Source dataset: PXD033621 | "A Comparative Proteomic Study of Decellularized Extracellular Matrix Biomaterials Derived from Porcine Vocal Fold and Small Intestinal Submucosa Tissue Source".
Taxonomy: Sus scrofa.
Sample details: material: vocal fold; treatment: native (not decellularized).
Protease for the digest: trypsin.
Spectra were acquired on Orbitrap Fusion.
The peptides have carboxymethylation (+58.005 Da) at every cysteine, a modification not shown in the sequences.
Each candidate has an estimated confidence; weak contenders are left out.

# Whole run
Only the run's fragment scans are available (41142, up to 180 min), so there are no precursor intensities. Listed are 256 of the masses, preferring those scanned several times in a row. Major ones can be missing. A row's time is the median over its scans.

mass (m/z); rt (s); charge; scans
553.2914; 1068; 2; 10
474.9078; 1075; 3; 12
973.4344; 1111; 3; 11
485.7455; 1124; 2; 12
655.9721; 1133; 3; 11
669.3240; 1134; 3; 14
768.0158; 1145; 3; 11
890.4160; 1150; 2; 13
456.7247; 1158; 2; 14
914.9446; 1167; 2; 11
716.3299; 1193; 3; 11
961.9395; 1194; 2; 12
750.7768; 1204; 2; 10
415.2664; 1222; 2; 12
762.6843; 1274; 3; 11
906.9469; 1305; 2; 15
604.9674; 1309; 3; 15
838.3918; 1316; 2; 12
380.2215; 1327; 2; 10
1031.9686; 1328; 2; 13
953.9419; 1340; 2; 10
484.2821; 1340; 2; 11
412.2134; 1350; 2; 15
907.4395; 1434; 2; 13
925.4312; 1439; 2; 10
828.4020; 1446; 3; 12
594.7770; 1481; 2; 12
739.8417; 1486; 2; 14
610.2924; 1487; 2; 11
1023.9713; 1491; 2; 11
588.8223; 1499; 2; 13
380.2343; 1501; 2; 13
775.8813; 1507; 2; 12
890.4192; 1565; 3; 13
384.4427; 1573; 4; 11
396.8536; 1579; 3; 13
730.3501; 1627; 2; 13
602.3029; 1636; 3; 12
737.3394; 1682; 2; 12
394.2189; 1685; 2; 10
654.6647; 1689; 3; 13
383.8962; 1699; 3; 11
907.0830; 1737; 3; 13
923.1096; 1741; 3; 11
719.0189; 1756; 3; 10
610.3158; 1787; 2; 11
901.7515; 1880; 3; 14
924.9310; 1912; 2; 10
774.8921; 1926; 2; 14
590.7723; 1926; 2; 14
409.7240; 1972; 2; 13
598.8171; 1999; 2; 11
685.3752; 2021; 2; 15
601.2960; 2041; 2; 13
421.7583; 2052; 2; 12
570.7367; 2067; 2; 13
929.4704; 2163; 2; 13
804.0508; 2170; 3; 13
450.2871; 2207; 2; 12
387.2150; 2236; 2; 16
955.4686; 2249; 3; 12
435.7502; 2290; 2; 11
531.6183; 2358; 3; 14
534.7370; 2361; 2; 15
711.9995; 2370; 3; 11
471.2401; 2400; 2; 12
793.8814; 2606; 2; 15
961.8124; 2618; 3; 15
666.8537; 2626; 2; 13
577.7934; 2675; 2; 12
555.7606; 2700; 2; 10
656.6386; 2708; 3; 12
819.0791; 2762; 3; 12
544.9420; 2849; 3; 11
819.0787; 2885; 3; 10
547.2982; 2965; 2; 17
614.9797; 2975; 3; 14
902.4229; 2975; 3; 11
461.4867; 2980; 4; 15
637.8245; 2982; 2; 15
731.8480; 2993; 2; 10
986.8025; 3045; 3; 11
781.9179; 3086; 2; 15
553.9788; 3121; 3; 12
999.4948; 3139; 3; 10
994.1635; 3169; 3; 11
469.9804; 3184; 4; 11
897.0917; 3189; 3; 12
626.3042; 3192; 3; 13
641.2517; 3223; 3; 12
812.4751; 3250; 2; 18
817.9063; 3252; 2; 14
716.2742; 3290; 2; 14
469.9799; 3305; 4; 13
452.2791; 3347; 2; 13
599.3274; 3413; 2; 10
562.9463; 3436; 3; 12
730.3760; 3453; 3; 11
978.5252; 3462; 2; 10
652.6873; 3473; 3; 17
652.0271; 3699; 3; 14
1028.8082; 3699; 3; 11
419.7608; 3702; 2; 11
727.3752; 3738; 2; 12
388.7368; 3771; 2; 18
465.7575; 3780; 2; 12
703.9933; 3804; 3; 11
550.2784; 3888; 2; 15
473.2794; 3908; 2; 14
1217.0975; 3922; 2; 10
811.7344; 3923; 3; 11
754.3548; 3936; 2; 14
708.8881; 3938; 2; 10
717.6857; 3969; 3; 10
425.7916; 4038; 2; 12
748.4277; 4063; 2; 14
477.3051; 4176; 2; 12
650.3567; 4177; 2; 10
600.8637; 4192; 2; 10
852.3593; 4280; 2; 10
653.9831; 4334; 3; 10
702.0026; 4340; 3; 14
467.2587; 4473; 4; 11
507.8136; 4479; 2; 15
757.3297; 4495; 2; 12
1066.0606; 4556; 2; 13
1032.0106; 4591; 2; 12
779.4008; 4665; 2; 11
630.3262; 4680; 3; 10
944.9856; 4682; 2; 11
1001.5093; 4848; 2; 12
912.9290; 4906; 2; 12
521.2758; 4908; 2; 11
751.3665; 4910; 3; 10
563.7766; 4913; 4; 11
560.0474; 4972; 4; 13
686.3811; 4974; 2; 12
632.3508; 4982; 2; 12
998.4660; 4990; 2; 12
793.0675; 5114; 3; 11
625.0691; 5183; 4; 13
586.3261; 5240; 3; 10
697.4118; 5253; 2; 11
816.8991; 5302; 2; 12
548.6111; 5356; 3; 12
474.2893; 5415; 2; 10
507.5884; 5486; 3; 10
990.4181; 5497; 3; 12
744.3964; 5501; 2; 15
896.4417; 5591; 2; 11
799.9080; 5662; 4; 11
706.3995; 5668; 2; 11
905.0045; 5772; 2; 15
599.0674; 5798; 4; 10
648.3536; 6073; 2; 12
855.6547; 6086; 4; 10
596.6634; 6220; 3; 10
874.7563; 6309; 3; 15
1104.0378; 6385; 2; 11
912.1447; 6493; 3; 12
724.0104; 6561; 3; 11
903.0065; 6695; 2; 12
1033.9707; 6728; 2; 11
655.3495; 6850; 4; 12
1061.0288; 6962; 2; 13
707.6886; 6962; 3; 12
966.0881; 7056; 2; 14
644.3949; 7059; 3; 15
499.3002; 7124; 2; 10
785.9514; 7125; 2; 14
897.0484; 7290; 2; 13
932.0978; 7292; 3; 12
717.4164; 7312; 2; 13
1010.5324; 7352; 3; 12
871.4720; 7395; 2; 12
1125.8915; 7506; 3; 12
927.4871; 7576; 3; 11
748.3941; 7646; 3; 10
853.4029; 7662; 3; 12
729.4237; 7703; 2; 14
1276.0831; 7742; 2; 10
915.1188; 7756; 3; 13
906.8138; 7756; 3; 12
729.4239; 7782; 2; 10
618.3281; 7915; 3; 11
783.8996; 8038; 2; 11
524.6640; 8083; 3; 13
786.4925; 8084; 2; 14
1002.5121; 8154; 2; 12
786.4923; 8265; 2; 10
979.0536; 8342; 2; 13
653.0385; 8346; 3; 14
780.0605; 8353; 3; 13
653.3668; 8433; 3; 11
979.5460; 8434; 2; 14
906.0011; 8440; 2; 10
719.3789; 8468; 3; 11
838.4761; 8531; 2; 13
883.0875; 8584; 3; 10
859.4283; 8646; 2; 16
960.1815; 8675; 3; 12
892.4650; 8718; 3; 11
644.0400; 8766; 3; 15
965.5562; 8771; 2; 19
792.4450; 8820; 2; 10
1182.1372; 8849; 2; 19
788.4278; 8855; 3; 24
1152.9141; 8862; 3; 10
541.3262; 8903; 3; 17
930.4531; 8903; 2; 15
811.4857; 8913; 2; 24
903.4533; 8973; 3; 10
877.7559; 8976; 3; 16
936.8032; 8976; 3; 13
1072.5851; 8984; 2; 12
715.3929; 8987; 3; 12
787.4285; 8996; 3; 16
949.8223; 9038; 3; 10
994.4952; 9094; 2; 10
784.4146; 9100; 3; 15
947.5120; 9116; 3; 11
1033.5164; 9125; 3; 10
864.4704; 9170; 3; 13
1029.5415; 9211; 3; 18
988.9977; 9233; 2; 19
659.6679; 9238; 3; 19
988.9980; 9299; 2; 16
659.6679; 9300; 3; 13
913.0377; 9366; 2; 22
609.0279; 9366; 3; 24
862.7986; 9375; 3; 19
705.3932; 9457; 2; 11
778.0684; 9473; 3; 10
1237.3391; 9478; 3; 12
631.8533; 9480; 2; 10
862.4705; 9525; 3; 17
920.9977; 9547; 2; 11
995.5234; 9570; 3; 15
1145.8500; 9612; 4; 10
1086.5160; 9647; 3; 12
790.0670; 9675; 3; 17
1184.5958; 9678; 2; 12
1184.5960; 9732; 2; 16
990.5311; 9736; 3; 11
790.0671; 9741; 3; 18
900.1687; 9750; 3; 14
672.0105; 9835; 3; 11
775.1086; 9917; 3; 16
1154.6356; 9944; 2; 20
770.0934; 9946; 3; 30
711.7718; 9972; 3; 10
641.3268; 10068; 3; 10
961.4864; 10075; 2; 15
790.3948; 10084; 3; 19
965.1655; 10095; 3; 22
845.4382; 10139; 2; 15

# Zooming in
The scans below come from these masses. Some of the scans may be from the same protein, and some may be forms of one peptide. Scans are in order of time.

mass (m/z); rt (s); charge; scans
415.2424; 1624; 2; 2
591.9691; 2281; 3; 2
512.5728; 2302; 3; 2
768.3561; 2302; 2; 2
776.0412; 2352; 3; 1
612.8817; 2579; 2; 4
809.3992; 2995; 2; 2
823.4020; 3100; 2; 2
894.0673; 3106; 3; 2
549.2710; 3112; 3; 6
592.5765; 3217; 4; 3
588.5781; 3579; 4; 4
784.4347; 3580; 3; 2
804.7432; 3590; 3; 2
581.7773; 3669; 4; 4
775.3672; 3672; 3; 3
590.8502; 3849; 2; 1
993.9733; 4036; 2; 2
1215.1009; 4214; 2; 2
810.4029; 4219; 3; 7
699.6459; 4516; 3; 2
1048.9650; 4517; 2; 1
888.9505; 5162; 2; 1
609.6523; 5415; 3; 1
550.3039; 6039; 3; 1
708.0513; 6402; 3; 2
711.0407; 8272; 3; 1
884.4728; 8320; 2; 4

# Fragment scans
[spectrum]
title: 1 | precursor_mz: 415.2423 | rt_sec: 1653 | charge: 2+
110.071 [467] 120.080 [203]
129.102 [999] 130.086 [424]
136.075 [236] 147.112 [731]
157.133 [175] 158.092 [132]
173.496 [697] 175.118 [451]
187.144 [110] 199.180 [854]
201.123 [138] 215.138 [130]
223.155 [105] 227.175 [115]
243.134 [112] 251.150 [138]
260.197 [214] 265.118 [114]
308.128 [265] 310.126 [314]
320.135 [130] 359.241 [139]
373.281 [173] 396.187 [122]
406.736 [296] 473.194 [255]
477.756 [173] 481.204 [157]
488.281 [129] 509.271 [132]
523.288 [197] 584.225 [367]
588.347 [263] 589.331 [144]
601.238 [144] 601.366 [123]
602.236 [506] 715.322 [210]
Suggested sequence: DNQVLIK, probability 0.90
From: Quinone oxidoreductase (CRYZ, Q0MVN8)
Identified fragments:
147.112 → y1
260.197 → y2
373.281 → y3
129.102 → y1-H2O
130.086 → y1-NH3
406.736 → precursor-NH3++

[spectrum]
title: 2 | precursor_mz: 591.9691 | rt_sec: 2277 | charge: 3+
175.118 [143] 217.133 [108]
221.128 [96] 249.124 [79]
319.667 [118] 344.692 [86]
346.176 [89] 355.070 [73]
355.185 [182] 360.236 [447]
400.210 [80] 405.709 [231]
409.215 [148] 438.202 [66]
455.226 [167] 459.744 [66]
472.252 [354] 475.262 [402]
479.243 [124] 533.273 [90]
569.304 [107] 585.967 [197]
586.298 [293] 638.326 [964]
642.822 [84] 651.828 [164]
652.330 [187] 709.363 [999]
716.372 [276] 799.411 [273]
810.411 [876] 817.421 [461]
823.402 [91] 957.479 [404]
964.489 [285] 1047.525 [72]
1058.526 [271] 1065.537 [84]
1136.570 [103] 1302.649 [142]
Suggested sequence: KTNQPFTFTAYDGKR, probability 0.99
From: Lipocalin-1 (LCN1, P53715)
Identified fragments:
175.118 → y1
360.236 → y3
475.262 → y4
638.326 → y5
319.667 → y5++
709.363 → y6
355.185 → y6++
810.411 → y7
405.709 → y7++
957.479 → y8
479.243 → y8++
1058.526 → y9
1302.649 → y11
651.828 → y11++
823.402 → y14++
472.252 → b4
569.304 → b5
716.372 → b6
817.421 → b7
409.215 → b7++
964.489 → b8
1065.537 → b9
533.273 → b9++
1136.570 → b10
346.176 → y6-H2O++
642.822 → y11-H2O++
455.226 → b4-NH3
799.411 → b7-H2O
400.210 → b7-H2O++
1047.525 → b9-H2O
585.967 → precursor-H2O+++
586.298 → precursor-NH3+++
221.128 → internal FT-CO
249.124 → internal FT
652.330 → y11++ isotope

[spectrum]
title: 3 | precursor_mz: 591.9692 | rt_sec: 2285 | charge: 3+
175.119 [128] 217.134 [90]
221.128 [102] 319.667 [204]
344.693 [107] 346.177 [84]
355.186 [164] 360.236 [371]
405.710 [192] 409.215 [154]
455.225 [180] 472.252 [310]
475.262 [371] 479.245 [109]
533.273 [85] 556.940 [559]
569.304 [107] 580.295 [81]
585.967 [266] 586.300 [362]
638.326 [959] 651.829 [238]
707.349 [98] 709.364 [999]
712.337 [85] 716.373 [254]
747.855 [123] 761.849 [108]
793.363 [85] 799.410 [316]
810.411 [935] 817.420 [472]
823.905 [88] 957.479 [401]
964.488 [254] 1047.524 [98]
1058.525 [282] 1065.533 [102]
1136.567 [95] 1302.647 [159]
Same precursor as scan 2 and at about the same time. The peaks in common include scan 2's y6++, y7, y7++, y8, y8++, y9, y11 and y11++.
Suggested sequence: KTNQPFTFTAYDGKR, probability 0.99
From: Lipocalin-1 (LCN1, P53715)
Identified fragments:
175.119 → y1
360.236 → y3
475.262 → y4
638.326 → y5
319.667 → y5++
709.364 → y6
355.186 → y6++
810.411 → y7
405.710 → y7++
957.479 → y8
479.245 → y8++
1058.525 → y9
1302.647 → y11
651.829 → y11++
472.252 → b4
569.304 → b5
716.373 → b6
817.420 → b7
409.215 → b7++
964.488 → b8
1065.533 → b9
533.273 → b9++
1136.567 → b10
346.177 → y6-H2O++
707.349 → y12-NH3++
455.225 → b4-NH3
799.410 → b7-H2O
1047.524 → b9-H2O
585.967 → precursor-H2O+++
586.300 → precursor-H2O+++ isotope

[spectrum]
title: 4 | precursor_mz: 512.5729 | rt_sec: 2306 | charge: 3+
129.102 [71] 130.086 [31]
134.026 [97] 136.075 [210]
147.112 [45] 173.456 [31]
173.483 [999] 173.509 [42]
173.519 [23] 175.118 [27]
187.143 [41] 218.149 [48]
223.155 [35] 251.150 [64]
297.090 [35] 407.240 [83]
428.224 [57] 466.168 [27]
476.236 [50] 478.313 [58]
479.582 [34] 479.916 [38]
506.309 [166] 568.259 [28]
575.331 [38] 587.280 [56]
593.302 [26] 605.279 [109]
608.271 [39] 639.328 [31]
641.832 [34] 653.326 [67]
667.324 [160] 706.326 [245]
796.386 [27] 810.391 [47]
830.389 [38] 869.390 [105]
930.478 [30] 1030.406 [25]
Suggested sequence: HLVGVCYTEEEAK, probability 0.99
From: Cytochrome c1, heme protein, mitochondrial (CYC1, A0A287AZF9)
Identified fragments:
147.112 → y1
218.149 → y2
476.236 → y4
605.279 → y5
706.326 → y6
869.390 → y7
1030.406 → y8
251.150 → b2
407.240 → b4
506.309 → b5
667.324 → b6
830.389 → b7
129.102 → y1-H2O
130.086 → y1-NH3
223.155 → a2
478.313 → a5
639.328 → a6
136.075 → immonium Y

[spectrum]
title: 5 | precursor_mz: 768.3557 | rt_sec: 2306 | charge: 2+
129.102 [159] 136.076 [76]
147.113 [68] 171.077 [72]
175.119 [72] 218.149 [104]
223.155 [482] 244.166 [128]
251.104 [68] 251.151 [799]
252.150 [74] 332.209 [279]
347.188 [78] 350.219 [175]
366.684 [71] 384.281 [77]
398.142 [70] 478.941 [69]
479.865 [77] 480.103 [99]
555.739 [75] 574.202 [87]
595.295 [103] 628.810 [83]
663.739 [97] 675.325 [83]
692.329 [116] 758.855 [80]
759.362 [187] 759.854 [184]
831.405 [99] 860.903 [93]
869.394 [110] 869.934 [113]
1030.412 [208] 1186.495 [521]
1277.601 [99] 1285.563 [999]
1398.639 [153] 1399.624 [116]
The same neutral mass as scan 4, in a different charge state and at about the same time. Recurring here: scan 4's b2, y1, y2, y7 and y8.
Suggested sequence: HLVGVCYTEEEAK, probability 0.99
From: Cytochrome c1, heme protein, mitochondrial (CYC1, A0A287AZF9)
Identified fragments:
147.113 → y1
218.149 → y2
347.188 → y3
869.394 → y7
1030.412 → y8
1186.495 → y10
1285.563 → y11
1398.639 → y12
251.151 → b2
350.219 → b3
129.102 → y1-H2O
332.209 → b3-H2O
223.155 → a2
759.362 → precursor-H2O++
759.854 → precursor-NH3++
136.076 → immonium Y

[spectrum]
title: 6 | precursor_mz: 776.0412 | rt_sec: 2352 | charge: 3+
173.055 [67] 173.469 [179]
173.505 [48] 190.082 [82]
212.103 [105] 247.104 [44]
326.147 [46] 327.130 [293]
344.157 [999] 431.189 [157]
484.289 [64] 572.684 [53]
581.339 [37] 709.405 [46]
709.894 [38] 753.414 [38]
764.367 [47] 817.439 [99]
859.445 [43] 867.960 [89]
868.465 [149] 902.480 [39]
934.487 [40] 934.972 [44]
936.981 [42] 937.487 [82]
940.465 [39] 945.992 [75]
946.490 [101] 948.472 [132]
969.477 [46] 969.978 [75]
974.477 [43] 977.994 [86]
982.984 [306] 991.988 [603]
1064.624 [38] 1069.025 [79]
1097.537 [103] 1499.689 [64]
Suggested sequence: AKGLNPDIVRPQQSETCSPGGN, probability 0.99
From: Lipocalin-1 (LCN1, P53715)
Identified fragments:
190.082 → y2
247.104 → y3
344.157 → y4
431.189 → y5
484.289 → b5
581.339 → b6
1064.624 → b10
709.405 → b13++
817.439 → b15++
867.960 → b16++
948.472 → b17++
991.988 → b18++
1069.025 → b20++
1097.537 → b21++
173.055 → y2-NH3
326.147 → y4-H2O
327.130 → y4-NH3
859.445 → b16-NH3++
982.984 → b18-H2O++
212.103 → internal NP
868.465 → b16++ isotope

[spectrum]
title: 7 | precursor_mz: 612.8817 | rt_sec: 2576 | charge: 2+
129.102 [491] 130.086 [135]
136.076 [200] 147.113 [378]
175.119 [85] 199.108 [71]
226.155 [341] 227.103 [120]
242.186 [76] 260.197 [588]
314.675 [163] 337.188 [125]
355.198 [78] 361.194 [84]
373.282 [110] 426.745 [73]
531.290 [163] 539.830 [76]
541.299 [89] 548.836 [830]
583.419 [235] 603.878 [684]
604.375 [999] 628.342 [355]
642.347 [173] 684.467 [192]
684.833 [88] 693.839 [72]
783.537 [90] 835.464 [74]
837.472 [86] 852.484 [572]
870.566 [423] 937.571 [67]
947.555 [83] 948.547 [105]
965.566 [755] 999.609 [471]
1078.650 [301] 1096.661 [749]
Suggested sequence: KPESVTPLILK, probability 0.99
From: Lipocalin-1 (LCN1, P53715)
Identified fragments:
147.113 → y1
260.197 → y2
373.282 → y3
583.419 → y5
684.467 → y6
783.537 → y7
870.566 → y8
999.609 → y9
1096.661 → y10
548.836 → y10++
226.155 → b2
355.198 → b3
541.299 → b5
642.347 → b6
852.484 → b8
426.745 → b8++
965.566 → b9
1078.650 → b10
539.830 → b10++
129.102 → y1-H2O
130.086 → y1-NH3
242.186 → y2-H2O
337.188 → b3-H2O
835.464 → b8-NH3
947.555 → b9-H2O
948.547 → b9-NH3
937.571 → a9
603.878 → precursor-H2O++
604.375 → precursor-NH3++
199.108 → internal TP
227.103 → internal PE

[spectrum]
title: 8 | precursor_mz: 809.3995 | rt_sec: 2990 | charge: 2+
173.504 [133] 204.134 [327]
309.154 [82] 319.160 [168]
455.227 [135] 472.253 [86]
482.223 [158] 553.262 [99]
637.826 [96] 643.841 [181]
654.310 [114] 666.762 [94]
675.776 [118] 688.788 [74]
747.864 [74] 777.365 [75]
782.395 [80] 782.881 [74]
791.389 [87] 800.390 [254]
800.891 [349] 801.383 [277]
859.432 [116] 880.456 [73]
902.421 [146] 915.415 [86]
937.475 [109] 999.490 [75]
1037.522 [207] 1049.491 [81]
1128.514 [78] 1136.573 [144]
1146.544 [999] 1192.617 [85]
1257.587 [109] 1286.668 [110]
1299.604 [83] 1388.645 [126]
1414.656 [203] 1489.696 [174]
Relative to scan 2, this peptide measures about 156.10 Da lighter. Recurring here: that scan's b4 and b10. Shifted by that mass: scan 2's y3 to 204.134 (y2 here), y4 to 319.160 (y3 here), y5 to 482.223 (y4 here), y6 to 553.262 (y5 here), y7 to 654.310 (y6 here).
Suggested sequence: KTNQPFTFTAYDGK, probability 0.99
From: Lipocalin-1 (LCN1, P53715)
Identified fragments:
204.134 → y2
319.160 → y3
482.223 → y4
553.262 → y5
654.310 → y6
801.383 → y7
902.421 → y8
1049.491 → y9
1146.544 → y10
1388.645 → y12
1489.696 → y13
472.253 → b4
1136.573 → b10
1414.656 → b12
1257.587 → y11-NH3
455.227 → b4-NH3
800.390 → precursor-H2O++
800.891 → precursor-NH3++

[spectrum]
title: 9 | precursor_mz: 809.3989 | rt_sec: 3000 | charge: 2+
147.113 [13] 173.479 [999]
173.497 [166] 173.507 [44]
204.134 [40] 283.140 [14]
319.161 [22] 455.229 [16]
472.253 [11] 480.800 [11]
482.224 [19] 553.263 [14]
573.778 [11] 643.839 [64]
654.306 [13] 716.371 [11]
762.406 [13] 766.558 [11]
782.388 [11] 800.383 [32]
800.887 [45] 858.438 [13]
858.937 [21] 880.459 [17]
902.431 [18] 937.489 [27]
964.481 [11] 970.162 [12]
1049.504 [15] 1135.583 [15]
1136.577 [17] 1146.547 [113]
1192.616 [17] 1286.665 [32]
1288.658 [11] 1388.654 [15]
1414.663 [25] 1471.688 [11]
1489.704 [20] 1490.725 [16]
Same precursor as scan 8 and at about the same time. Shared peaks include that scan's y4, y5, y6, y8, y9, y10, y12 and y13.
Suggested sequence: KTNQPFTFTAYDGK, probability 0.99
From: Lipocalin-1 (LCN1, P53715)
Identified fragments:
147.113 → y1
204.134 → y2
319.161 → y3
482.224 → y4
553.263 → y5
654.306 → y6
902.431 → y8
1049.504 → y9
1146.547 → y10
573.778 → y10++
1388.654 → y12
1489.704 → y13
472.253 → b4
716.371 → b6
964.481 → b8
1136.577 → b10
1414.663 → b12
1471.688 → b13
455.229 → b4-NH3
800.383 → precursor-H2O++
800.887 → precursor-NH3++

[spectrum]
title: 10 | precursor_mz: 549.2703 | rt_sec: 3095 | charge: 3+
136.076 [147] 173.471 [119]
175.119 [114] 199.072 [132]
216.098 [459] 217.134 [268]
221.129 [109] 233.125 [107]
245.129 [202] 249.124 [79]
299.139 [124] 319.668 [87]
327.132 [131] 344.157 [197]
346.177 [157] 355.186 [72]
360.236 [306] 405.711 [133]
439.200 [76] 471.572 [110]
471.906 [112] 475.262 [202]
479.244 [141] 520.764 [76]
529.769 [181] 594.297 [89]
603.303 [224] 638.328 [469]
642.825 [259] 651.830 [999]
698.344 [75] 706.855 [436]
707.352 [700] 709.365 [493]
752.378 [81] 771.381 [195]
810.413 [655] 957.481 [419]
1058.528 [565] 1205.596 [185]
Relative to scan 2, the neutral mass is about 128.10 Da lighter. Shared peaks include scan 2's y6, y6++, y7, y7++, y8, y8++, y9 and y11++. Shifted by that mass: scan 2's b4 to 344.157 (b3 here).
Suggested sequence: TNQPFTFTAYDGKR, probability 0.99
From: Lipocalin-1 (LCN1, P53715)
Identified fragments:
175.119 → y1
360.236 → y3
475.262 → y4
638.328 → y5
319.668 → y5++
709.365 → y6
355.186 → y6++
810.413 → y7
405.711 → y7++
957.481 → y8
479.244 → y8++
1058.528 → y9
529.769 → y9++
1205.596 → y10
603.303 → y10++
651.830 → y11++
216.098 → b2
344.157 → b3
346.177 → y6-H2O++
520.764 → y9-H2O++
594.297 → y10-H2O++
642.825 → y11-H2O++
706.855 → y12-H2O++
707.352 → y12-NH3++
199.072 → b2-NH3
327.132 → b3-NH3
217.134 → internal PF-CO
221.129 → internal FT-CO
245.129 → internal PF
249.124 → internal FT
136.076 → immonium Y

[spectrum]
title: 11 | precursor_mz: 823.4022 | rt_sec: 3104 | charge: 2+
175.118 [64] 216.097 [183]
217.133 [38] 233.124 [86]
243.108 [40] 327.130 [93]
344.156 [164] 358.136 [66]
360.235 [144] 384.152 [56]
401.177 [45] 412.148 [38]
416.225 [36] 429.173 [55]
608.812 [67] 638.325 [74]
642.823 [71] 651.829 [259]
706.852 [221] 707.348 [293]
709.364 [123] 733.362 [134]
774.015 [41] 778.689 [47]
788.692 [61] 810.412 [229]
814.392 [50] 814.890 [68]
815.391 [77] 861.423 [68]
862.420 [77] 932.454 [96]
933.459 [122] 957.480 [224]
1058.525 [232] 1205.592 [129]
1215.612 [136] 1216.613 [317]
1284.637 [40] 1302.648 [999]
The same neutral mass as scan 10, in a different charge state and at about the same time. The peaks in common include that scan's y3, y5, y6, y7, y8, y9, y10 and y11++.
Suggested sequence: TNQPFTFTAYDGKR, probability 0.99
From: Lipocalin-1 (LCN1, P53715)
Identified fragments:
175.118 → y1
360.235 → y3
638.325 → y5
709.364 → y6
810.412 → y7
957.480 → y8
1058.525 → y9
1205.592 → y10
1302.648 → y11
651.829 → y11++
216.097 → b2
344.156 → b3
1284.637 → y11-H2O
642.823 → y11-H2O++
706.852 → y12-H2O++
707.348 → y12-NH3++
327.130 → b3-NH3
814.392 → precursor-H2O++
814.890 → precursor-NH3++
243.108 → internal NQ
815.391 → precursor-NH3++ isotope

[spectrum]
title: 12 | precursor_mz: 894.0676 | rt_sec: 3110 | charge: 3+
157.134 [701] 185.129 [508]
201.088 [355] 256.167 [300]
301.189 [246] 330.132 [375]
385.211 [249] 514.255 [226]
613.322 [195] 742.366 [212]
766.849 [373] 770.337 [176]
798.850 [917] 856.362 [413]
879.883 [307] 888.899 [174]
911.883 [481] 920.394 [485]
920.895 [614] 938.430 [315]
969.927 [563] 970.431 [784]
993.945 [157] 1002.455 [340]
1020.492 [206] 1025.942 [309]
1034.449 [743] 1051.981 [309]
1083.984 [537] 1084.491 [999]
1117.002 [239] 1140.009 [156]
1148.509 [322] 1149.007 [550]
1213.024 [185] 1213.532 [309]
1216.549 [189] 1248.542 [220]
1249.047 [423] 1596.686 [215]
Suggested sequence: ALAEEVEVQDGPNEDGEM[Oxidation]FM[Oxidation]RPGK, probability 0.99
From: Cytochrome c1, heme protein, mitochondrial (CYC1, A0A287AZF9)
Identified fragments:
301.189 → y3
1084.491 → y9
770.337 → y13++
798.850 → y14++
856.362 → y15++
920.394 → y16++
969.927 → y17++
1034.449 → y18++
1083.984 → y19++
1148.509 → y20++
1213.024 → y21++
1248.542 → y22++
185.129 → b2
256.167 → b3
385.211 → b4
514.255 → b5
613.322 → b6
742.366 → b7
766.849 → y14-CH4SO++
911.883 → y16-NH3++
1002.455 → y18-CH4SO++
1025.942 → y18-NH3++
1051.981 → y19-CH4SO++
1216.549 → y22-CH4SO++
157.134 → a2
201.088 → internal AE
330.132 → internal AEE
920.895 → y16++ isotope
970.431 → y17++ isotope
1149.007 → y20++ isotope
1213.532 → y21++ isotope
1249.047 → y22++ isotope

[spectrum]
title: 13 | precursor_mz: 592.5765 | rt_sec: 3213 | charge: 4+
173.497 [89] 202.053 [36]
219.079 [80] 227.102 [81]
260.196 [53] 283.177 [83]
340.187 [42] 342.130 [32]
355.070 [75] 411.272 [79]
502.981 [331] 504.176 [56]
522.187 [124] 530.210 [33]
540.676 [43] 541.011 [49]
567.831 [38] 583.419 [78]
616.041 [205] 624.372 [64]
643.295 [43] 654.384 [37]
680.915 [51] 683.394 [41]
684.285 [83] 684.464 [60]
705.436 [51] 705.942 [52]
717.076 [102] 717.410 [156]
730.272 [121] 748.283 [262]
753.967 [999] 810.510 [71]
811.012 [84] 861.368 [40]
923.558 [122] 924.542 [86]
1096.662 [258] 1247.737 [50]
Compared with scan 7, the neutral mass is about 1142.53 Da heavier. Shared peaks include that scan's y2, y5, y6 and y10.
Suggested sequence: AM[Oxidation]TSDPEIPGKKPESVTPLILK, probability 0.99
From: Lipocalin-1 (LCN1, P53715)
Identified fragments:
260.196 → y2
583.419 → y5
684.464 → y6
1096.662 → y10
705.436 → y13++
753.967 → y14++
502.981 → y14+++
810.510 → y15++
540.676 → y15+++
923.558 → y17++
616.041 → y17+++
654.384 → y18+++
683.394 → y19+++
717.076 → y20+++
219.079 → b2
522.187 → b5
748.283 → b7
861.368 → b8
504.176 → b5-H2O
684.285 → b7-CH4SO
730.272 → b7-H2O
227.102 → internal PE
283.177 → internal PGK
340.187 → internal PEI
342.130 → internal DPE
411.272 → internal PGKK
541.011 → y15+++ isotope
705.942 → y13++ isotope
717.410 → y20+++ isotope
811.012 → y15++ isotope

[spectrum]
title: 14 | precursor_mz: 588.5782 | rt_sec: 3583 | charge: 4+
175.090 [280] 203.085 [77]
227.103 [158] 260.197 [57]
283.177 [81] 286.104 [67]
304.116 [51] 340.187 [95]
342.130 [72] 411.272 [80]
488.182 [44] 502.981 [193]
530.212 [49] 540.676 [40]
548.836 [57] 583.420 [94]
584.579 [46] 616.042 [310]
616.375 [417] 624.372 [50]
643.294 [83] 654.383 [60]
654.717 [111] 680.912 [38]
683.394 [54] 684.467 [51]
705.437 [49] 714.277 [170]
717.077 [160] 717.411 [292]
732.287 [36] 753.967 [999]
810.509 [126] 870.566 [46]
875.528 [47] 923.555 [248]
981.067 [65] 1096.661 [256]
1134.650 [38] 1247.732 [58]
Against scan 13, the neutral mass is about 15.99 Da lighter. The peaks in common include that scan's y14+++, y15++, y15+++, y17++, y17+++, y18+++, y19+++ and y20+++. Shifted by that mass: scan 13's b2 to 203.085, b7 to 732.287.
Suggested sequence: AMTSDPEIPGKKPESVTPLILK, probability 0.99
From: Lipocalin-1 (LCN1, P53715)
Identified fragments:
260.197 → y2
583.420 → y5
684.467 → y6
870.566 → y8
1096.661 → y10
548.836 → y10++
705.437 → y13++
753.967 → y14++
502.981 → y14+++
810.509 → y15++
540.676 → y15+++
923.555 → y17++
616.042 → y17+++
981.067 → y18++
654.383 → y18+++
683.394 → y19+++
717.077 → y20+++
203.085 → b2
732.287 → b7
488.182 → b5-H2O
714.277 → b7-H2O
175.090 → a2
227.103 → internal PE
283.177 → internal PGK
286.104 → internal TSD-H2O
304.116 → internal TSD
340.187 → internal PEI
342.130 → internal DPE
411.272 → internal PGKK
616.375 → y17+++ isotope
654.717 → y18+++ isotope
717.411 → y20+++ isotope

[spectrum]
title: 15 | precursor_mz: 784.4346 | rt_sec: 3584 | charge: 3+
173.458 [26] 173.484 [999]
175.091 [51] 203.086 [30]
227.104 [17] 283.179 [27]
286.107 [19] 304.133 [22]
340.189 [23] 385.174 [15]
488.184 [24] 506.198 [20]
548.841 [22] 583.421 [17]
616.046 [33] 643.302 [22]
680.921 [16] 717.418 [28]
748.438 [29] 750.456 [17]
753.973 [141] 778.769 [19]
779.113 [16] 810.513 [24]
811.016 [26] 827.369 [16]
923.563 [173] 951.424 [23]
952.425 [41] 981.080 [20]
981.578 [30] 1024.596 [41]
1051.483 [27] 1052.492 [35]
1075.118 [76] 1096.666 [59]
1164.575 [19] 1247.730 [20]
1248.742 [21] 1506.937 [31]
Same neutral mass as scan 14, in a different charge state and at about the same time. The peaks in common include that scan's b2, y5, y10, y10++, y14++, y15++, y17++ and y18++.
Suggested sequence: AMTSDPEIPGKKPESVTPLILK, probability 0.90
From: Lipocalin-1 (LCN1, P53715)
Identified fragments:
583.421 → y5
1096.666 → y10
548.841 → y10++
1506.937 → y14
753.973 → y14++
810.513 → y15++
923.563 → y17++
981.080 → y18++
1024.596 → y19++
1075.118 → y20++
203.086 → b2
304.133 → b3
506.198 → b5
488.184 → b5-H2O
827.369 → b8-H2O
175.091 → a2
778.769 → precursor-NH3+++
283.179 → internal PGK
340.189 → internal PEI
811.016 → y15++ isotope
981.578 → y18++ isotope

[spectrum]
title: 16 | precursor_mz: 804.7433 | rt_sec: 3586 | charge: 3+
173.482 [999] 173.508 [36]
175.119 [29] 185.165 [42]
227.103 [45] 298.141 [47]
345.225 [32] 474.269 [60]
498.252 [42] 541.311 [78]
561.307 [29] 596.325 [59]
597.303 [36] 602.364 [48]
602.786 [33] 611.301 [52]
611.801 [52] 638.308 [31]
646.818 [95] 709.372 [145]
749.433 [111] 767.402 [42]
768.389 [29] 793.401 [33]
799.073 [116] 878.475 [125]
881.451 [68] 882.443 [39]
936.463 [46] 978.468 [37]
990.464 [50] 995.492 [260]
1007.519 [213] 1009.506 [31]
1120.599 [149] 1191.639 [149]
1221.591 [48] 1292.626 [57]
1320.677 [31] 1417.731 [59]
Suggested sequence: LVGRDPENNPEALEEFKEVAR, probability 0.99
From: Lipocalin-1 (LCN1, P53715)
Identified fragments:
175.119 → y1
345.225 → y3
474.269 → y4
602.364 → y5
749.433 → y6
878.475 → y7
1007.519 → y8
1120.599 → y9
1191.639 → y10
596.325 → y10++
1320.677 → y11
1417.731 → y12
709.372 → y12++
936.463 → y16++
541.311 → b5
767.402 → b7
881.451 → b8
995.492 → b9
498.252 → b9++
1221.591 → b11
611.301 → b11++
1292.626 → b12
646.818 → b12++
978.468 → b9-NH3
602.786 → b11-NH3++
638.308 → b12-NH3++
185.165 → a2
799.073 → precursor-NH3+++
227.103 → internal PE
298.141 → internal PEA
611.801 → b11++ isotope

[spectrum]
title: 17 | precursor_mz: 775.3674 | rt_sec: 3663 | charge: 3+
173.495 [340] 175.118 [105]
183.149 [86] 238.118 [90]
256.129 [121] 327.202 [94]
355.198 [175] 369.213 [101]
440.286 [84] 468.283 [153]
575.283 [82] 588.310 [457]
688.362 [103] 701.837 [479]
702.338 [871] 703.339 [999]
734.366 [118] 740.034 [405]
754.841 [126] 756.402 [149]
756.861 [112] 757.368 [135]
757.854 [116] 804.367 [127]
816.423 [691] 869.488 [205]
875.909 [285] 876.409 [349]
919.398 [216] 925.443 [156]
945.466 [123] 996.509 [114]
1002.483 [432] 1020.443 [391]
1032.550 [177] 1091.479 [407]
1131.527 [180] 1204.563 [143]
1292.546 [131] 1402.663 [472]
Suggested sequence: VKDHYILYCEGELDGQEVR, probability 0.99
From: Lipocalin-1 (LCN1, P53715)
Identified fragments:
175.118 → y1
588.310 → y5
703.339 → y6
816.423 → y7
945.466 → y8
1002.483 → y9
1131.527 → y10
1292.546 → y11
756.402 → b6
869.488 → b7
1032.550 → b8
754.841 → b12++

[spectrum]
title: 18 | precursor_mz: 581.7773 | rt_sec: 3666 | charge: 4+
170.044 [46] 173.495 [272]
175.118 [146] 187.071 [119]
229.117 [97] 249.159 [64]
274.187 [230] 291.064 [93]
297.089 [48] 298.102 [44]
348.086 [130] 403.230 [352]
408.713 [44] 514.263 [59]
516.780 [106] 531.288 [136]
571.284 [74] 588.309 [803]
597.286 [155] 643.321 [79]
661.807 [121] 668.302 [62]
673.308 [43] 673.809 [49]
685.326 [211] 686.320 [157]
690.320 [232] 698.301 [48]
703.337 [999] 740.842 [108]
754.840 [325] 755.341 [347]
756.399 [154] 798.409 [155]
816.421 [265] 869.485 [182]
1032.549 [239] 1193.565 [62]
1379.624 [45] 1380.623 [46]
The same neutral mass as scan 17, at another charge and at about the same time. Recurring here: that scan's b6, b7, b8, b12++, y1, y5, y6 and y7.
Suggested sequence: VKDHYILYCEGELDGQEVR, probability 0.99
From: Lipocalin-1 (LCN1, P53715)
Identified fragments:
175.118 → y1
274.187 → y2
403.230 → y3
531.288 → y4
588.309 → y5
703.337 → y6
816.421 → y7
408.713 → y7++
643.321 → b5
756.399 → b6
869.485 → b7
1032.549 → b8
516.780 → b8++
1193.565 → b9
597.286 → b9++
661.807 → b10++
1379.624 → b11
690.320 → b11++
754.840 → b12++
514.263 → y4-NH3
571.284 → y5-NH3
685.326 → y6-H2O
798.409 → y7-H2O
187.071 → internal EG
229.117 → internal LD
291.064 → internal CE
348.086 → internal CEG
755.341 → b12++ isotope
1380.623 → b11 isotope

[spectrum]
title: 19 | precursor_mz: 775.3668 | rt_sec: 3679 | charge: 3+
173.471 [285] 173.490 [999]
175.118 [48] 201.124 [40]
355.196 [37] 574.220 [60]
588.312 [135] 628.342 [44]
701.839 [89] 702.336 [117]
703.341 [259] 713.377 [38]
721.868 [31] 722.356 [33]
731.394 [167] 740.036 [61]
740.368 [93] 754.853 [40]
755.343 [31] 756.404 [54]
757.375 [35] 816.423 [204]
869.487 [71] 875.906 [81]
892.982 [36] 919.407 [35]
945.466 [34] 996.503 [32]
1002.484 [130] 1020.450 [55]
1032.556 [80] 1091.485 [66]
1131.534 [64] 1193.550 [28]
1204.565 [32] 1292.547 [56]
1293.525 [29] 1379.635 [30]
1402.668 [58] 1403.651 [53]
Same neutral mass as scan 18, in a different charge state and at about the same time. The peaks in common include scan 18's b6, b7, b8, b11, y1, y5, y6 and y7.
Suggested sequence: VKDHYILYCEGELDGQEVR, probability 0.99
From: Lipocalin-1 (LCN1, P53715)
Identified fragments:
175.118 → y1
588.312 → y5
703.341 → y6
816.423 → y7
945.466 → y8
1002.484 → y9
1131.534 → y10
1292.547 → y11
756.404 → b6
869.487 → b7
1032.556 → b8
1379.635 → b11

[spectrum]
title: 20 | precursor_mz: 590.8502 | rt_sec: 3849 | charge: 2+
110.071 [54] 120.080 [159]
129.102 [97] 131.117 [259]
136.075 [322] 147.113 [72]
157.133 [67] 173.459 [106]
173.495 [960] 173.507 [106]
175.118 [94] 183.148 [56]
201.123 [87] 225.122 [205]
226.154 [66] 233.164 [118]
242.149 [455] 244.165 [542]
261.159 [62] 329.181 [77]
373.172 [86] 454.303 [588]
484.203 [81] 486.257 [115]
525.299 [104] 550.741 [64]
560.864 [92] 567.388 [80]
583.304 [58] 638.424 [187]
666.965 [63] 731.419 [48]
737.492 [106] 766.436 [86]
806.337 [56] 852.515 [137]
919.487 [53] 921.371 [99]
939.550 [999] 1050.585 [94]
Suggested sequence: LQSDVAIPIPK, probability 0.99
From: Quinone oxidoreductase (CRYZ, Q0MVN8)
Identified fragments:
147.113 → y1
244.165 → y2
454.303 → y4
567.388 → y5
638.424 → y6
737.492 → y7
852.515 → y8
939.550 → y9
242.149 → b2
329.181 → b3
129.102 → y1-H2O
226.154 → y2-H2O
1050.585 → y10-NH3
525.299 → y10-H2O++
225.122 → b2-NH3
373.172 → internal SDVA

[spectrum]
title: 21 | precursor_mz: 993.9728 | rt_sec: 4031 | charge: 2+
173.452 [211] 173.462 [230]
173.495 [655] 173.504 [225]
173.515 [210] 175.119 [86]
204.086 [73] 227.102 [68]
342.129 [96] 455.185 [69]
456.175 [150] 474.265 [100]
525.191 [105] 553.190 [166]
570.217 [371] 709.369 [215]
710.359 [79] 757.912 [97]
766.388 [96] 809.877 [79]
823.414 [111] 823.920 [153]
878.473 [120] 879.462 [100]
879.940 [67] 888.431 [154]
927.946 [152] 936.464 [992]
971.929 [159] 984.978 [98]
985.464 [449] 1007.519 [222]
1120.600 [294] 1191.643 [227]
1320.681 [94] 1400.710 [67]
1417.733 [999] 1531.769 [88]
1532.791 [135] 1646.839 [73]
Against scan 16, this peptide measures about 425.28 Da lighter. The peaks in common include that scan's y7, y8, y9, y10, y11, y12, y12++ and y16++. Moved by the same mass: scan 16's b7 to 342.129 (b3 here), b8 to 456.175 (b4 here), b9 to 570.217 (b5 here).
Suggested sequence: DPENNPEALEEFKEVAR, probability 0.99
From: Lipocalin-1 (LCN1, P53715)
Identified fragments:
175.119 → y1
474.265 → y4
878.473 → y7
1007.519 → y8
1120.600 → y9
1191.643 → y10
1320.681 → y11
1417.733 → y12
709.369 → y12++
1531.769 → y13
766.388 → y13++
823.414 → y14++
936.464 → y16++
342.129 → b3
456.175 → b4
570.217 → b5
1400.710 → y12-NH3
927.946 → y16-NH3++
553.190 → b5-NH3
984.978 → precursor-H2O++
985.464 → precursor-NH3++
227.102 → internal PE
455.185 → internal PENN
823.920 → y14++ isotope

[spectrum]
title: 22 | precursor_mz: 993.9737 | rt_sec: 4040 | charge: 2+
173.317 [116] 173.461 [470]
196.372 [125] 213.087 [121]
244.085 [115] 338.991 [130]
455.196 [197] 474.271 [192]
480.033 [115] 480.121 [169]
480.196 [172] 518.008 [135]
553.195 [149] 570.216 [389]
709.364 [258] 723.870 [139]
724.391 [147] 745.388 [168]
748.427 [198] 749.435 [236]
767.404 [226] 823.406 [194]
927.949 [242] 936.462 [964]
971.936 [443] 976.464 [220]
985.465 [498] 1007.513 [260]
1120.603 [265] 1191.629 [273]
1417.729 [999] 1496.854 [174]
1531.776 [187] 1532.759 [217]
The same precursor as scan 21 and at about the same time. The peaks in common include that scan's y8, y9, y10, y12, y12++, y13, y14++ and y16++.
Suggested sequence: DPENNPEALEEFKEVAR, probability 0.99
From: Lipocalin-1 (LCN1, P53715)
Identified fragments:
474.271 → y4
749.435 → y6
1007.513 → y8
1120.603 → y9
1191.629 → y10
1417.729 → y12
709.364 → y12++
1531.776 → y13
823.406 → y14++
936.462 → y16++
213.087 → b2
570.216 → b5
927.949 → y16-NH3++
553.195 → b5-NH3
985.465 → precursor-NH3++

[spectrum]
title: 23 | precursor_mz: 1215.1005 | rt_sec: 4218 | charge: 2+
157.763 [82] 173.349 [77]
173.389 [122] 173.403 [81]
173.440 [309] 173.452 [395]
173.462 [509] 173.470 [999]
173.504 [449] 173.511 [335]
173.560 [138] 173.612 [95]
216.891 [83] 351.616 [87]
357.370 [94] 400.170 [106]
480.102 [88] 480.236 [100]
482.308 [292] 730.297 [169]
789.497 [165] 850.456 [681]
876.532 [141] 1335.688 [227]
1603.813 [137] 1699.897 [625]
Suggested sequence: AEAAGDSQPPAVSEGADSPPLPPLR, probability 0.60
From: Synaptic vesicle membrane protein VAT-1 homolog (VAT1, A0A8D0YLH0), if the peptide is right
Identified fragments:
482.308 → y4
789.497 → y7
876.532 → y8
1335.688 → y13
1699.897 → y17
850.456 → y17++
730.297 → b8

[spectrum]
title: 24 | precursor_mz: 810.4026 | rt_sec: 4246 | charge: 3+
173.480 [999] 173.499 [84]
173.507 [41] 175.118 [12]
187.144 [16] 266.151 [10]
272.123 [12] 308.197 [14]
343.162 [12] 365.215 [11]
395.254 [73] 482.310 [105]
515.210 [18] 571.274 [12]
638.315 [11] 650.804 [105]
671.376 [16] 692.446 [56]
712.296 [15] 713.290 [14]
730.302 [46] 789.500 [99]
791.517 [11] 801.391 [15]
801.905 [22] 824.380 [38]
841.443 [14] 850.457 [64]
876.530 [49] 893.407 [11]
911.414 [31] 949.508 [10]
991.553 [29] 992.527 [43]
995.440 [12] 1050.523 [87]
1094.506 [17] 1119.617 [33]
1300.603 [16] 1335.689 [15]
Suggested sequence: AEAAGDSQPPAVSEGADSPPLPPLR, probability 0.99
From: Synaptic vesicle membrane protein VAT-1 homolog (VAT1, A0A8D0YLH0)
Identified fragments:
175.118 → y1
482.310 → y4
692.446 → y6
789.500 → y7
395.254 → y7++
876.530 → y8
991.553 → y9
1119.617 → y11
1335.689 → y13
850.457 → y17++
272.123 → b3
343.162 → b4
515.210 → b6
730.302 → b8
995.440 → b11
1094.506 → b12
841.443 → y17-H2O++
712.296 → b8-H2O
266.151 → internal PPA
308.197 → internal PPL

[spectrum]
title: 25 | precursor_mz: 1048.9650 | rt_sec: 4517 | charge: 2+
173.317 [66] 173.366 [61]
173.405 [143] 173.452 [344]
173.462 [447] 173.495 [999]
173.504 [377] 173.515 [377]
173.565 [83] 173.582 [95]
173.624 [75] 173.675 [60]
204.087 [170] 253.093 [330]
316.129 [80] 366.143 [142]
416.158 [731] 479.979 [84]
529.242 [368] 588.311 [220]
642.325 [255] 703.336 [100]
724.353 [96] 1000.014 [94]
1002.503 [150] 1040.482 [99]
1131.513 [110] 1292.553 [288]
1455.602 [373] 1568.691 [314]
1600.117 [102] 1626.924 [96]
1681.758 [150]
Compared with scan 19, the neutral mass is about 227.16 Da lighter. Recurring here: scan 19's y5, y6, y9, y10 and y11. Moved by the same mass: that scan's b6 to 529.242 (b4 here), b7 to 642.325 (b5 here).
Suggested sequence: DHYILYCEGELDGQEVR, probability 0.99
From: Lipocalin-1 (LCN1, P53715)
Identified fragments:
588.311 → y5
703.336 → y6
1002.503 → y9
1131.513 → y10
1292.553 → y11
1455.602 → y12
1568.691 → y13
1681.758 → y14
253.093 → b2
416.158 → b3
529.242 → b4
642.325 → b5

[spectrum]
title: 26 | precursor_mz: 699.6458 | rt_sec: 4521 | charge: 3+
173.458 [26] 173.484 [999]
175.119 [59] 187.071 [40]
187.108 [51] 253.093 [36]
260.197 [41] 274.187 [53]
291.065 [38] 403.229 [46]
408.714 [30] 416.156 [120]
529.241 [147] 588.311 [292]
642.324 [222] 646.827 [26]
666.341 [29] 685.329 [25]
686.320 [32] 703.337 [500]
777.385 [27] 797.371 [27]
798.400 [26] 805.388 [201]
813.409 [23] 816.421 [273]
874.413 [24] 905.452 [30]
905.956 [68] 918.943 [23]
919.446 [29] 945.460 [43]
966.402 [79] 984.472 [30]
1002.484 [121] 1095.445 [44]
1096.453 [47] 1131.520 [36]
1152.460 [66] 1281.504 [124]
The same neutral mass as scan 25, in a different charge state and at about the same time. Shared peaks include scan 25's b2, b3, b4, b5, y5, y6, y9 and y10.
Suggested sequence: DHYILYCEGELDGQEVR, probability 0.99
From: Lipocalin-1 (LCN1, P53715)
Identified fragments:
175.119 → y1
274.187 → y2
403.229 → y3
588.311 → y5
703.337 → y6
816.421 → y7
408.714 → y7++
945.460 → y8
1002.484 → y9
1131.520 → y10
253.093 → b2
416.156 → b3
529.241 → b4
642.324 → b5
805.388 → b6
966.402 → b7
1095.445 → b8
1152.460 → b9
1281.504 → b10
685.329 → y6-H2O
984.472 → y9-H2O
187.071 → internal EG
291.065 → internal CE
1096.453 → b8 isotope

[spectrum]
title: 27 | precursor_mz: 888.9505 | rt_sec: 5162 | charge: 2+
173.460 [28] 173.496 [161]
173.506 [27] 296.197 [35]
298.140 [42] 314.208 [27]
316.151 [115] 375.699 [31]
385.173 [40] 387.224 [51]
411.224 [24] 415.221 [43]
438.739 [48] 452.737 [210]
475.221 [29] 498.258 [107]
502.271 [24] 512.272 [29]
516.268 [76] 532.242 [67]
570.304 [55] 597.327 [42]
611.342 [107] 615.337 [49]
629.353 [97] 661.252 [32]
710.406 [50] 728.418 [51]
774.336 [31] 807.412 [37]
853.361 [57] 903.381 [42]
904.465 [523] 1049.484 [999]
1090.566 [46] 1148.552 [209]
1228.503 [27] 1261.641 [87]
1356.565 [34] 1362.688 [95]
Suggested sequence: LSDVTLVPVSCSELEK, probability 0.90
From: DDAH family member 2, ADMA-independent (DDAH2, A0A8D0QC41)
Identified fragments:
853.361 → y7
1049.484 → y9
1148.552 → y10
1261.641 → y11
1362.688 → y12
316.151 → b3
415.221 → b4
516.268 → b5
629.353 → b6
728.418 → b7
298.140 → b3-H2O
498.258 → b5-H2O
611.342 → b6-H2O
710.406 → b7-H2O
387.224 → a4
296.197 → internal VPV
314.208 → internal VTL
661.252 → internal PVSCSE

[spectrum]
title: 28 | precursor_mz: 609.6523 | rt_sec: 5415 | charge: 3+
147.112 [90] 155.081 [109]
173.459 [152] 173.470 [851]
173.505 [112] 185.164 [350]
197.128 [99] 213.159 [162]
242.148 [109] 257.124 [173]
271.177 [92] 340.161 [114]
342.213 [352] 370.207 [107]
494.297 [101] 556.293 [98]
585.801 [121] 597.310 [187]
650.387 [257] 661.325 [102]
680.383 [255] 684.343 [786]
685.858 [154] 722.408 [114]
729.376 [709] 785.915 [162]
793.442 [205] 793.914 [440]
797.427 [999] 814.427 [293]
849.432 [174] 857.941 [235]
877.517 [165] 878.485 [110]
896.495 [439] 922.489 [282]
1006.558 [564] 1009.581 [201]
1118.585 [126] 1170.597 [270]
Suggested sequence: AGAGLSSLCLVLSTRPHS, probability 0.99
From: DDAH family member 2, ADMA-independent (DDAH2, A0A8D0QC41)
Identified fragments:
340.161 → y3
597.310 → y5
684.343 → y6
797.427 → y7
896.495 → y8
1009.581 → y9
1170.597 → y10
585.801 → y10++
685.858 → y12++
729.376 → y13++
785.915 → y14++
814.427 → y15++
257.124 → b4
370.207 → b5
878.485 → y8-H2O
342.213 → a5
242.148 → internal AGL
Further peaks fit a co-eluting peptide: LVENLGVSLFK, charge 2, m/z 609.86; its peaks: y1 147.112, b2 213.159, y4 494.297, y6 650.387, y8 877.517, y9 1006.558

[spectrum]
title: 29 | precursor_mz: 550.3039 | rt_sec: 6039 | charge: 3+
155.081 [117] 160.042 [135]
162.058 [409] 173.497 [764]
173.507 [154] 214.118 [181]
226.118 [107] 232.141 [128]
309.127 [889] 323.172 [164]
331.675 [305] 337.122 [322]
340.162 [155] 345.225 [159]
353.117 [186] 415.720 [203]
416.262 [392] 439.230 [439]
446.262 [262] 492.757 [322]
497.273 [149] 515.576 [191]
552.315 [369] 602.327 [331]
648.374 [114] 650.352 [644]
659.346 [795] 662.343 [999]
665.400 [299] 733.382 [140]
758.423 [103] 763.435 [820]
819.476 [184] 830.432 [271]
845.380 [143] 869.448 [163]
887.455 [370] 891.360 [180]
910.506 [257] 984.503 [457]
Suggested sequence: PQNVILPGPAPWGFR, probability 0.99
From: PDZ and LIM domain protein 3 (PDLIM3, Q6QGC0)
Identified fragments:
662.343 → y5
331.675 → y5++
733.382 → y6
830.432 → y7
415.720 → y7++
887.455 → y8
984.503 → y9
492.757 → y9++
226.118 → b2
340.162 → b3
439.230 → b4
552.315 → b5
665.400 → b6
819.476 → b8
648.374 → b6-NH3
323.172 → internal PGPA

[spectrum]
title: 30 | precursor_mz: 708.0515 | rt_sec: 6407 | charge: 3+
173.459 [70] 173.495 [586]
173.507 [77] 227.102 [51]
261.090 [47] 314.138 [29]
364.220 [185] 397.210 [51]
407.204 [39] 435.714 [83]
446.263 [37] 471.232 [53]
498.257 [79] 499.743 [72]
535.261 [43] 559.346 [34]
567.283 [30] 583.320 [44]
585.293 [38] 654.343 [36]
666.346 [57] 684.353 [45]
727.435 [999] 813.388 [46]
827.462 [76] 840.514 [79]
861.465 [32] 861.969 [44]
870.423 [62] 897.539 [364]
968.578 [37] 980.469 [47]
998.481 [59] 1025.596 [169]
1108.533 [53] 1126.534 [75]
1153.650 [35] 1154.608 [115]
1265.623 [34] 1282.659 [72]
Suggested sequence: GVPESLASVEGAGAGLPALDLAK, probability 0.90
From: DDAH family member 2, ADMA-independent (DDAH2, A0A8D0QC41)
Identified fragments:
446.263 → y4
559.346 → y5
727.435 → y7
364.220 → y7++
840.514 → y8
897.539 → y9
968.578 → y10
1025.596 → y11
1153.650 → y13
654.343 → b7
861.465 → y19-H2O++
861.969 → y19-NH3++
227.102 → internal PE
397.210 → internal PALD
498.257 → internal PESLA

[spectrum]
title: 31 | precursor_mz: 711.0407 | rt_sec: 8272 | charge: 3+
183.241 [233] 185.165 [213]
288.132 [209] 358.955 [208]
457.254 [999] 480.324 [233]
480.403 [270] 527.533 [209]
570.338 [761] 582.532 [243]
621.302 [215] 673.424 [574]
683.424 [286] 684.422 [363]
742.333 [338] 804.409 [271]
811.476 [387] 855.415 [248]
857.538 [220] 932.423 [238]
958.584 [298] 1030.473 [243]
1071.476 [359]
Suggested sequence: TWWNQFSVSALQLLPANR, probability 0.90
From: Synaptic vesicle membrane protein VAT-1 homolog (VAT1, A0A8D0YLH0)
Identified fragments:
457.254 → y4
570.338 → y5
683.424 → y6
811.476 → y7
288.132 → b2
932.423 → b7-H2O

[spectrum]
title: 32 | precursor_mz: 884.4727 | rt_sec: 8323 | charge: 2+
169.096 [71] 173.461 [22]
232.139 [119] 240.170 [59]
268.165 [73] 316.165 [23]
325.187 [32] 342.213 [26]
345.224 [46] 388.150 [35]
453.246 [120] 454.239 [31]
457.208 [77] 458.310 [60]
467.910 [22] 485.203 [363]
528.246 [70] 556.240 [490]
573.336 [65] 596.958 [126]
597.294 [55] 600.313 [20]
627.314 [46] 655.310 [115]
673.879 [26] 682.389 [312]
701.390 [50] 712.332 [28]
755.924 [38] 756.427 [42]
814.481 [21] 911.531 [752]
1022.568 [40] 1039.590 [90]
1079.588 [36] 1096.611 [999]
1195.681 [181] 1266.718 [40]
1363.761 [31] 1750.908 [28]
Suggested sequence: QEFPAVGQPLQDLLGR, probability 0.99
From: Lipocalin-1 (LCN1, P53715)
Identified fragments:
232.139 → y2
345.224 → y3
458.310 → y4
573.336 → y5
701.390 → y6
814.481 → y7
911.531 → y8
1039.590 → y9
1096.611 → y10
1195.681 → y11
1266.718 → y12
1363.761 → y13
682.389 → y13++
755.924 → y14++
1022.568 → y9-NH3
1079.588 → y10-NH3
673.879 → y13-NH3++
388.150 → b3-NH3
485.203 → b4-NH3
556.240 → b5-NH3
655.310 → b6-NH3
712.332 → b7-NH3
169.096 → internal PA
268.165 → internal PAV
316.165 → internal FPA
325.187 → internal PAVG
453.246 → internal PAVGQ
756.427 → y14++ isotope

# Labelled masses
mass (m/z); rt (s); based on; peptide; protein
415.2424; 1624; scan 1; DNQVLIK; CRYZ
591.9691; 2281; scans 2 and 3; KTNQPFTFTAYDGKR; LCN1
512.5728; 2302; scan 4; HLVGVCYTEEEAK; CYC1
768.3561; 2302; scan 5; HLVGVCYTEEEAK; CYC1
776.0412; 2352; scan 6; AKGLNPDIVRPQQSETCSPGGN; LCN1
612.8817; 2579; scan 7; KPESVTPLILK; LCN1
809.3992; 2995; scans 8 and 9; KTNQPFTFTAYDGK; LCN1
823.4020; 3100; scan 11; TNQPFTFTAYDGKR; LCN1
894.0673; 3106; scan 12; ALAEEVEVQDGPNEDGEM[Oxidation]FM[Oxidation]RPGK; CYC1
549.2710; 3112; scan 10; TNQPFTFTAYDGKR; LCN1
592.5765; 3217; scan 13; AM[Oxidation]TSDPEIPGKKPESVTPLILK; LCN1
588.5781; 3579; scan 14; AMTSDPEIPGKKPESVTPLILK; LCN1
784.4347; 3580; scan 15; AMTSDPEIPGKKPESVTPLILK; LCN1
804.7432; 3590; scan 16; LVGRDPENNPEALEEFKEVAR; LCN1
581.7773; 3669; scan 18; VKDHYILYCEGELDGQEVR; LCN1
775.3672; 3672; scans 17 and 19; VKDHYILYCEGELDGQEVR; LCN1
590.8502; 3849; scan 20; LQSDVAIPIPK; CRYZ
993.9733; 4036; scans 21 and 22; DPENNPEALEEFKEVAR; LCN1
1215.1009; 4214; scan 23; AEAAGDSQPPAVSEGADSPPLPPLR (uncertain); VAT1, if the peptide is right
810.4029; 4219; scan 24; AEAAGDSQPPAVSEGADSPPLPPLR; VAT1
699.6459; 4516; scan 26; DHYILYCEGELDGQEVR; LCN1
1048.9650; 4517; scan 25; DHYILYCEGELDGQEVR; LCN1
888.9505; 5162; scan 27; LSDVTLVPVSCSELEK; DDAH2
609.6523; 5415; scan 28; AGAGLSSLCLVLSTRPHS; DDAH2
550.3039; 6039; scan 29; PQNVILPGPAPWGFR; PDLIM3
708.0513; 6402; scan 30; GVPESLASVEGAGAGLPALDLAK; DDAH2
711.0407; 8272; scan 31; TWWNQFSVSALQLLPANR; VAT1
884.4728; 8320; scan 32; QEFPAVGQPLQDLLGR; LCN1

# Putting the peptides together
- Scans 1 and 20: 2 peptides of Quinone oxidoreductase (CRYZ, Q0MVN8). These scans cover residues 24-41 of its 329 residues.
- Scans 2, 3, 6, 7, 8, 9, 10, 11, 13, 14, 15, 16, 17, 18, 19, 21, 22, 25, 26 and 32: 11 peptides of Lipocalin-1 (LCN1, P53715). These scans cover residues 20-35, 40-61, 89-103, 112-130 and 134-176 of its 176 residues.
- Scans 4, 5 and 12: 2 peptides of Cytochrome c1, heme protein, mitochondrial (CYC1, A0A287AZF9). These scans cover residues 135-171 of its 326 residues.
- Scans 24 and 31: 2 peptides of Synaptic vesicle membrane protein VAT-1 homolog (VAT1, A0A8D0YLH0). These scans cover residues 32-56 and 311-328 of its 400 residues. Scan 23 may belong here too.
- Scans 27, 28 and 30: 3 peptides of DDAH family member 2, ADMA-independent (DDAH2, A0A8D0QC41). These scans cover residues 18-40 and 252-285 of its 285 residues.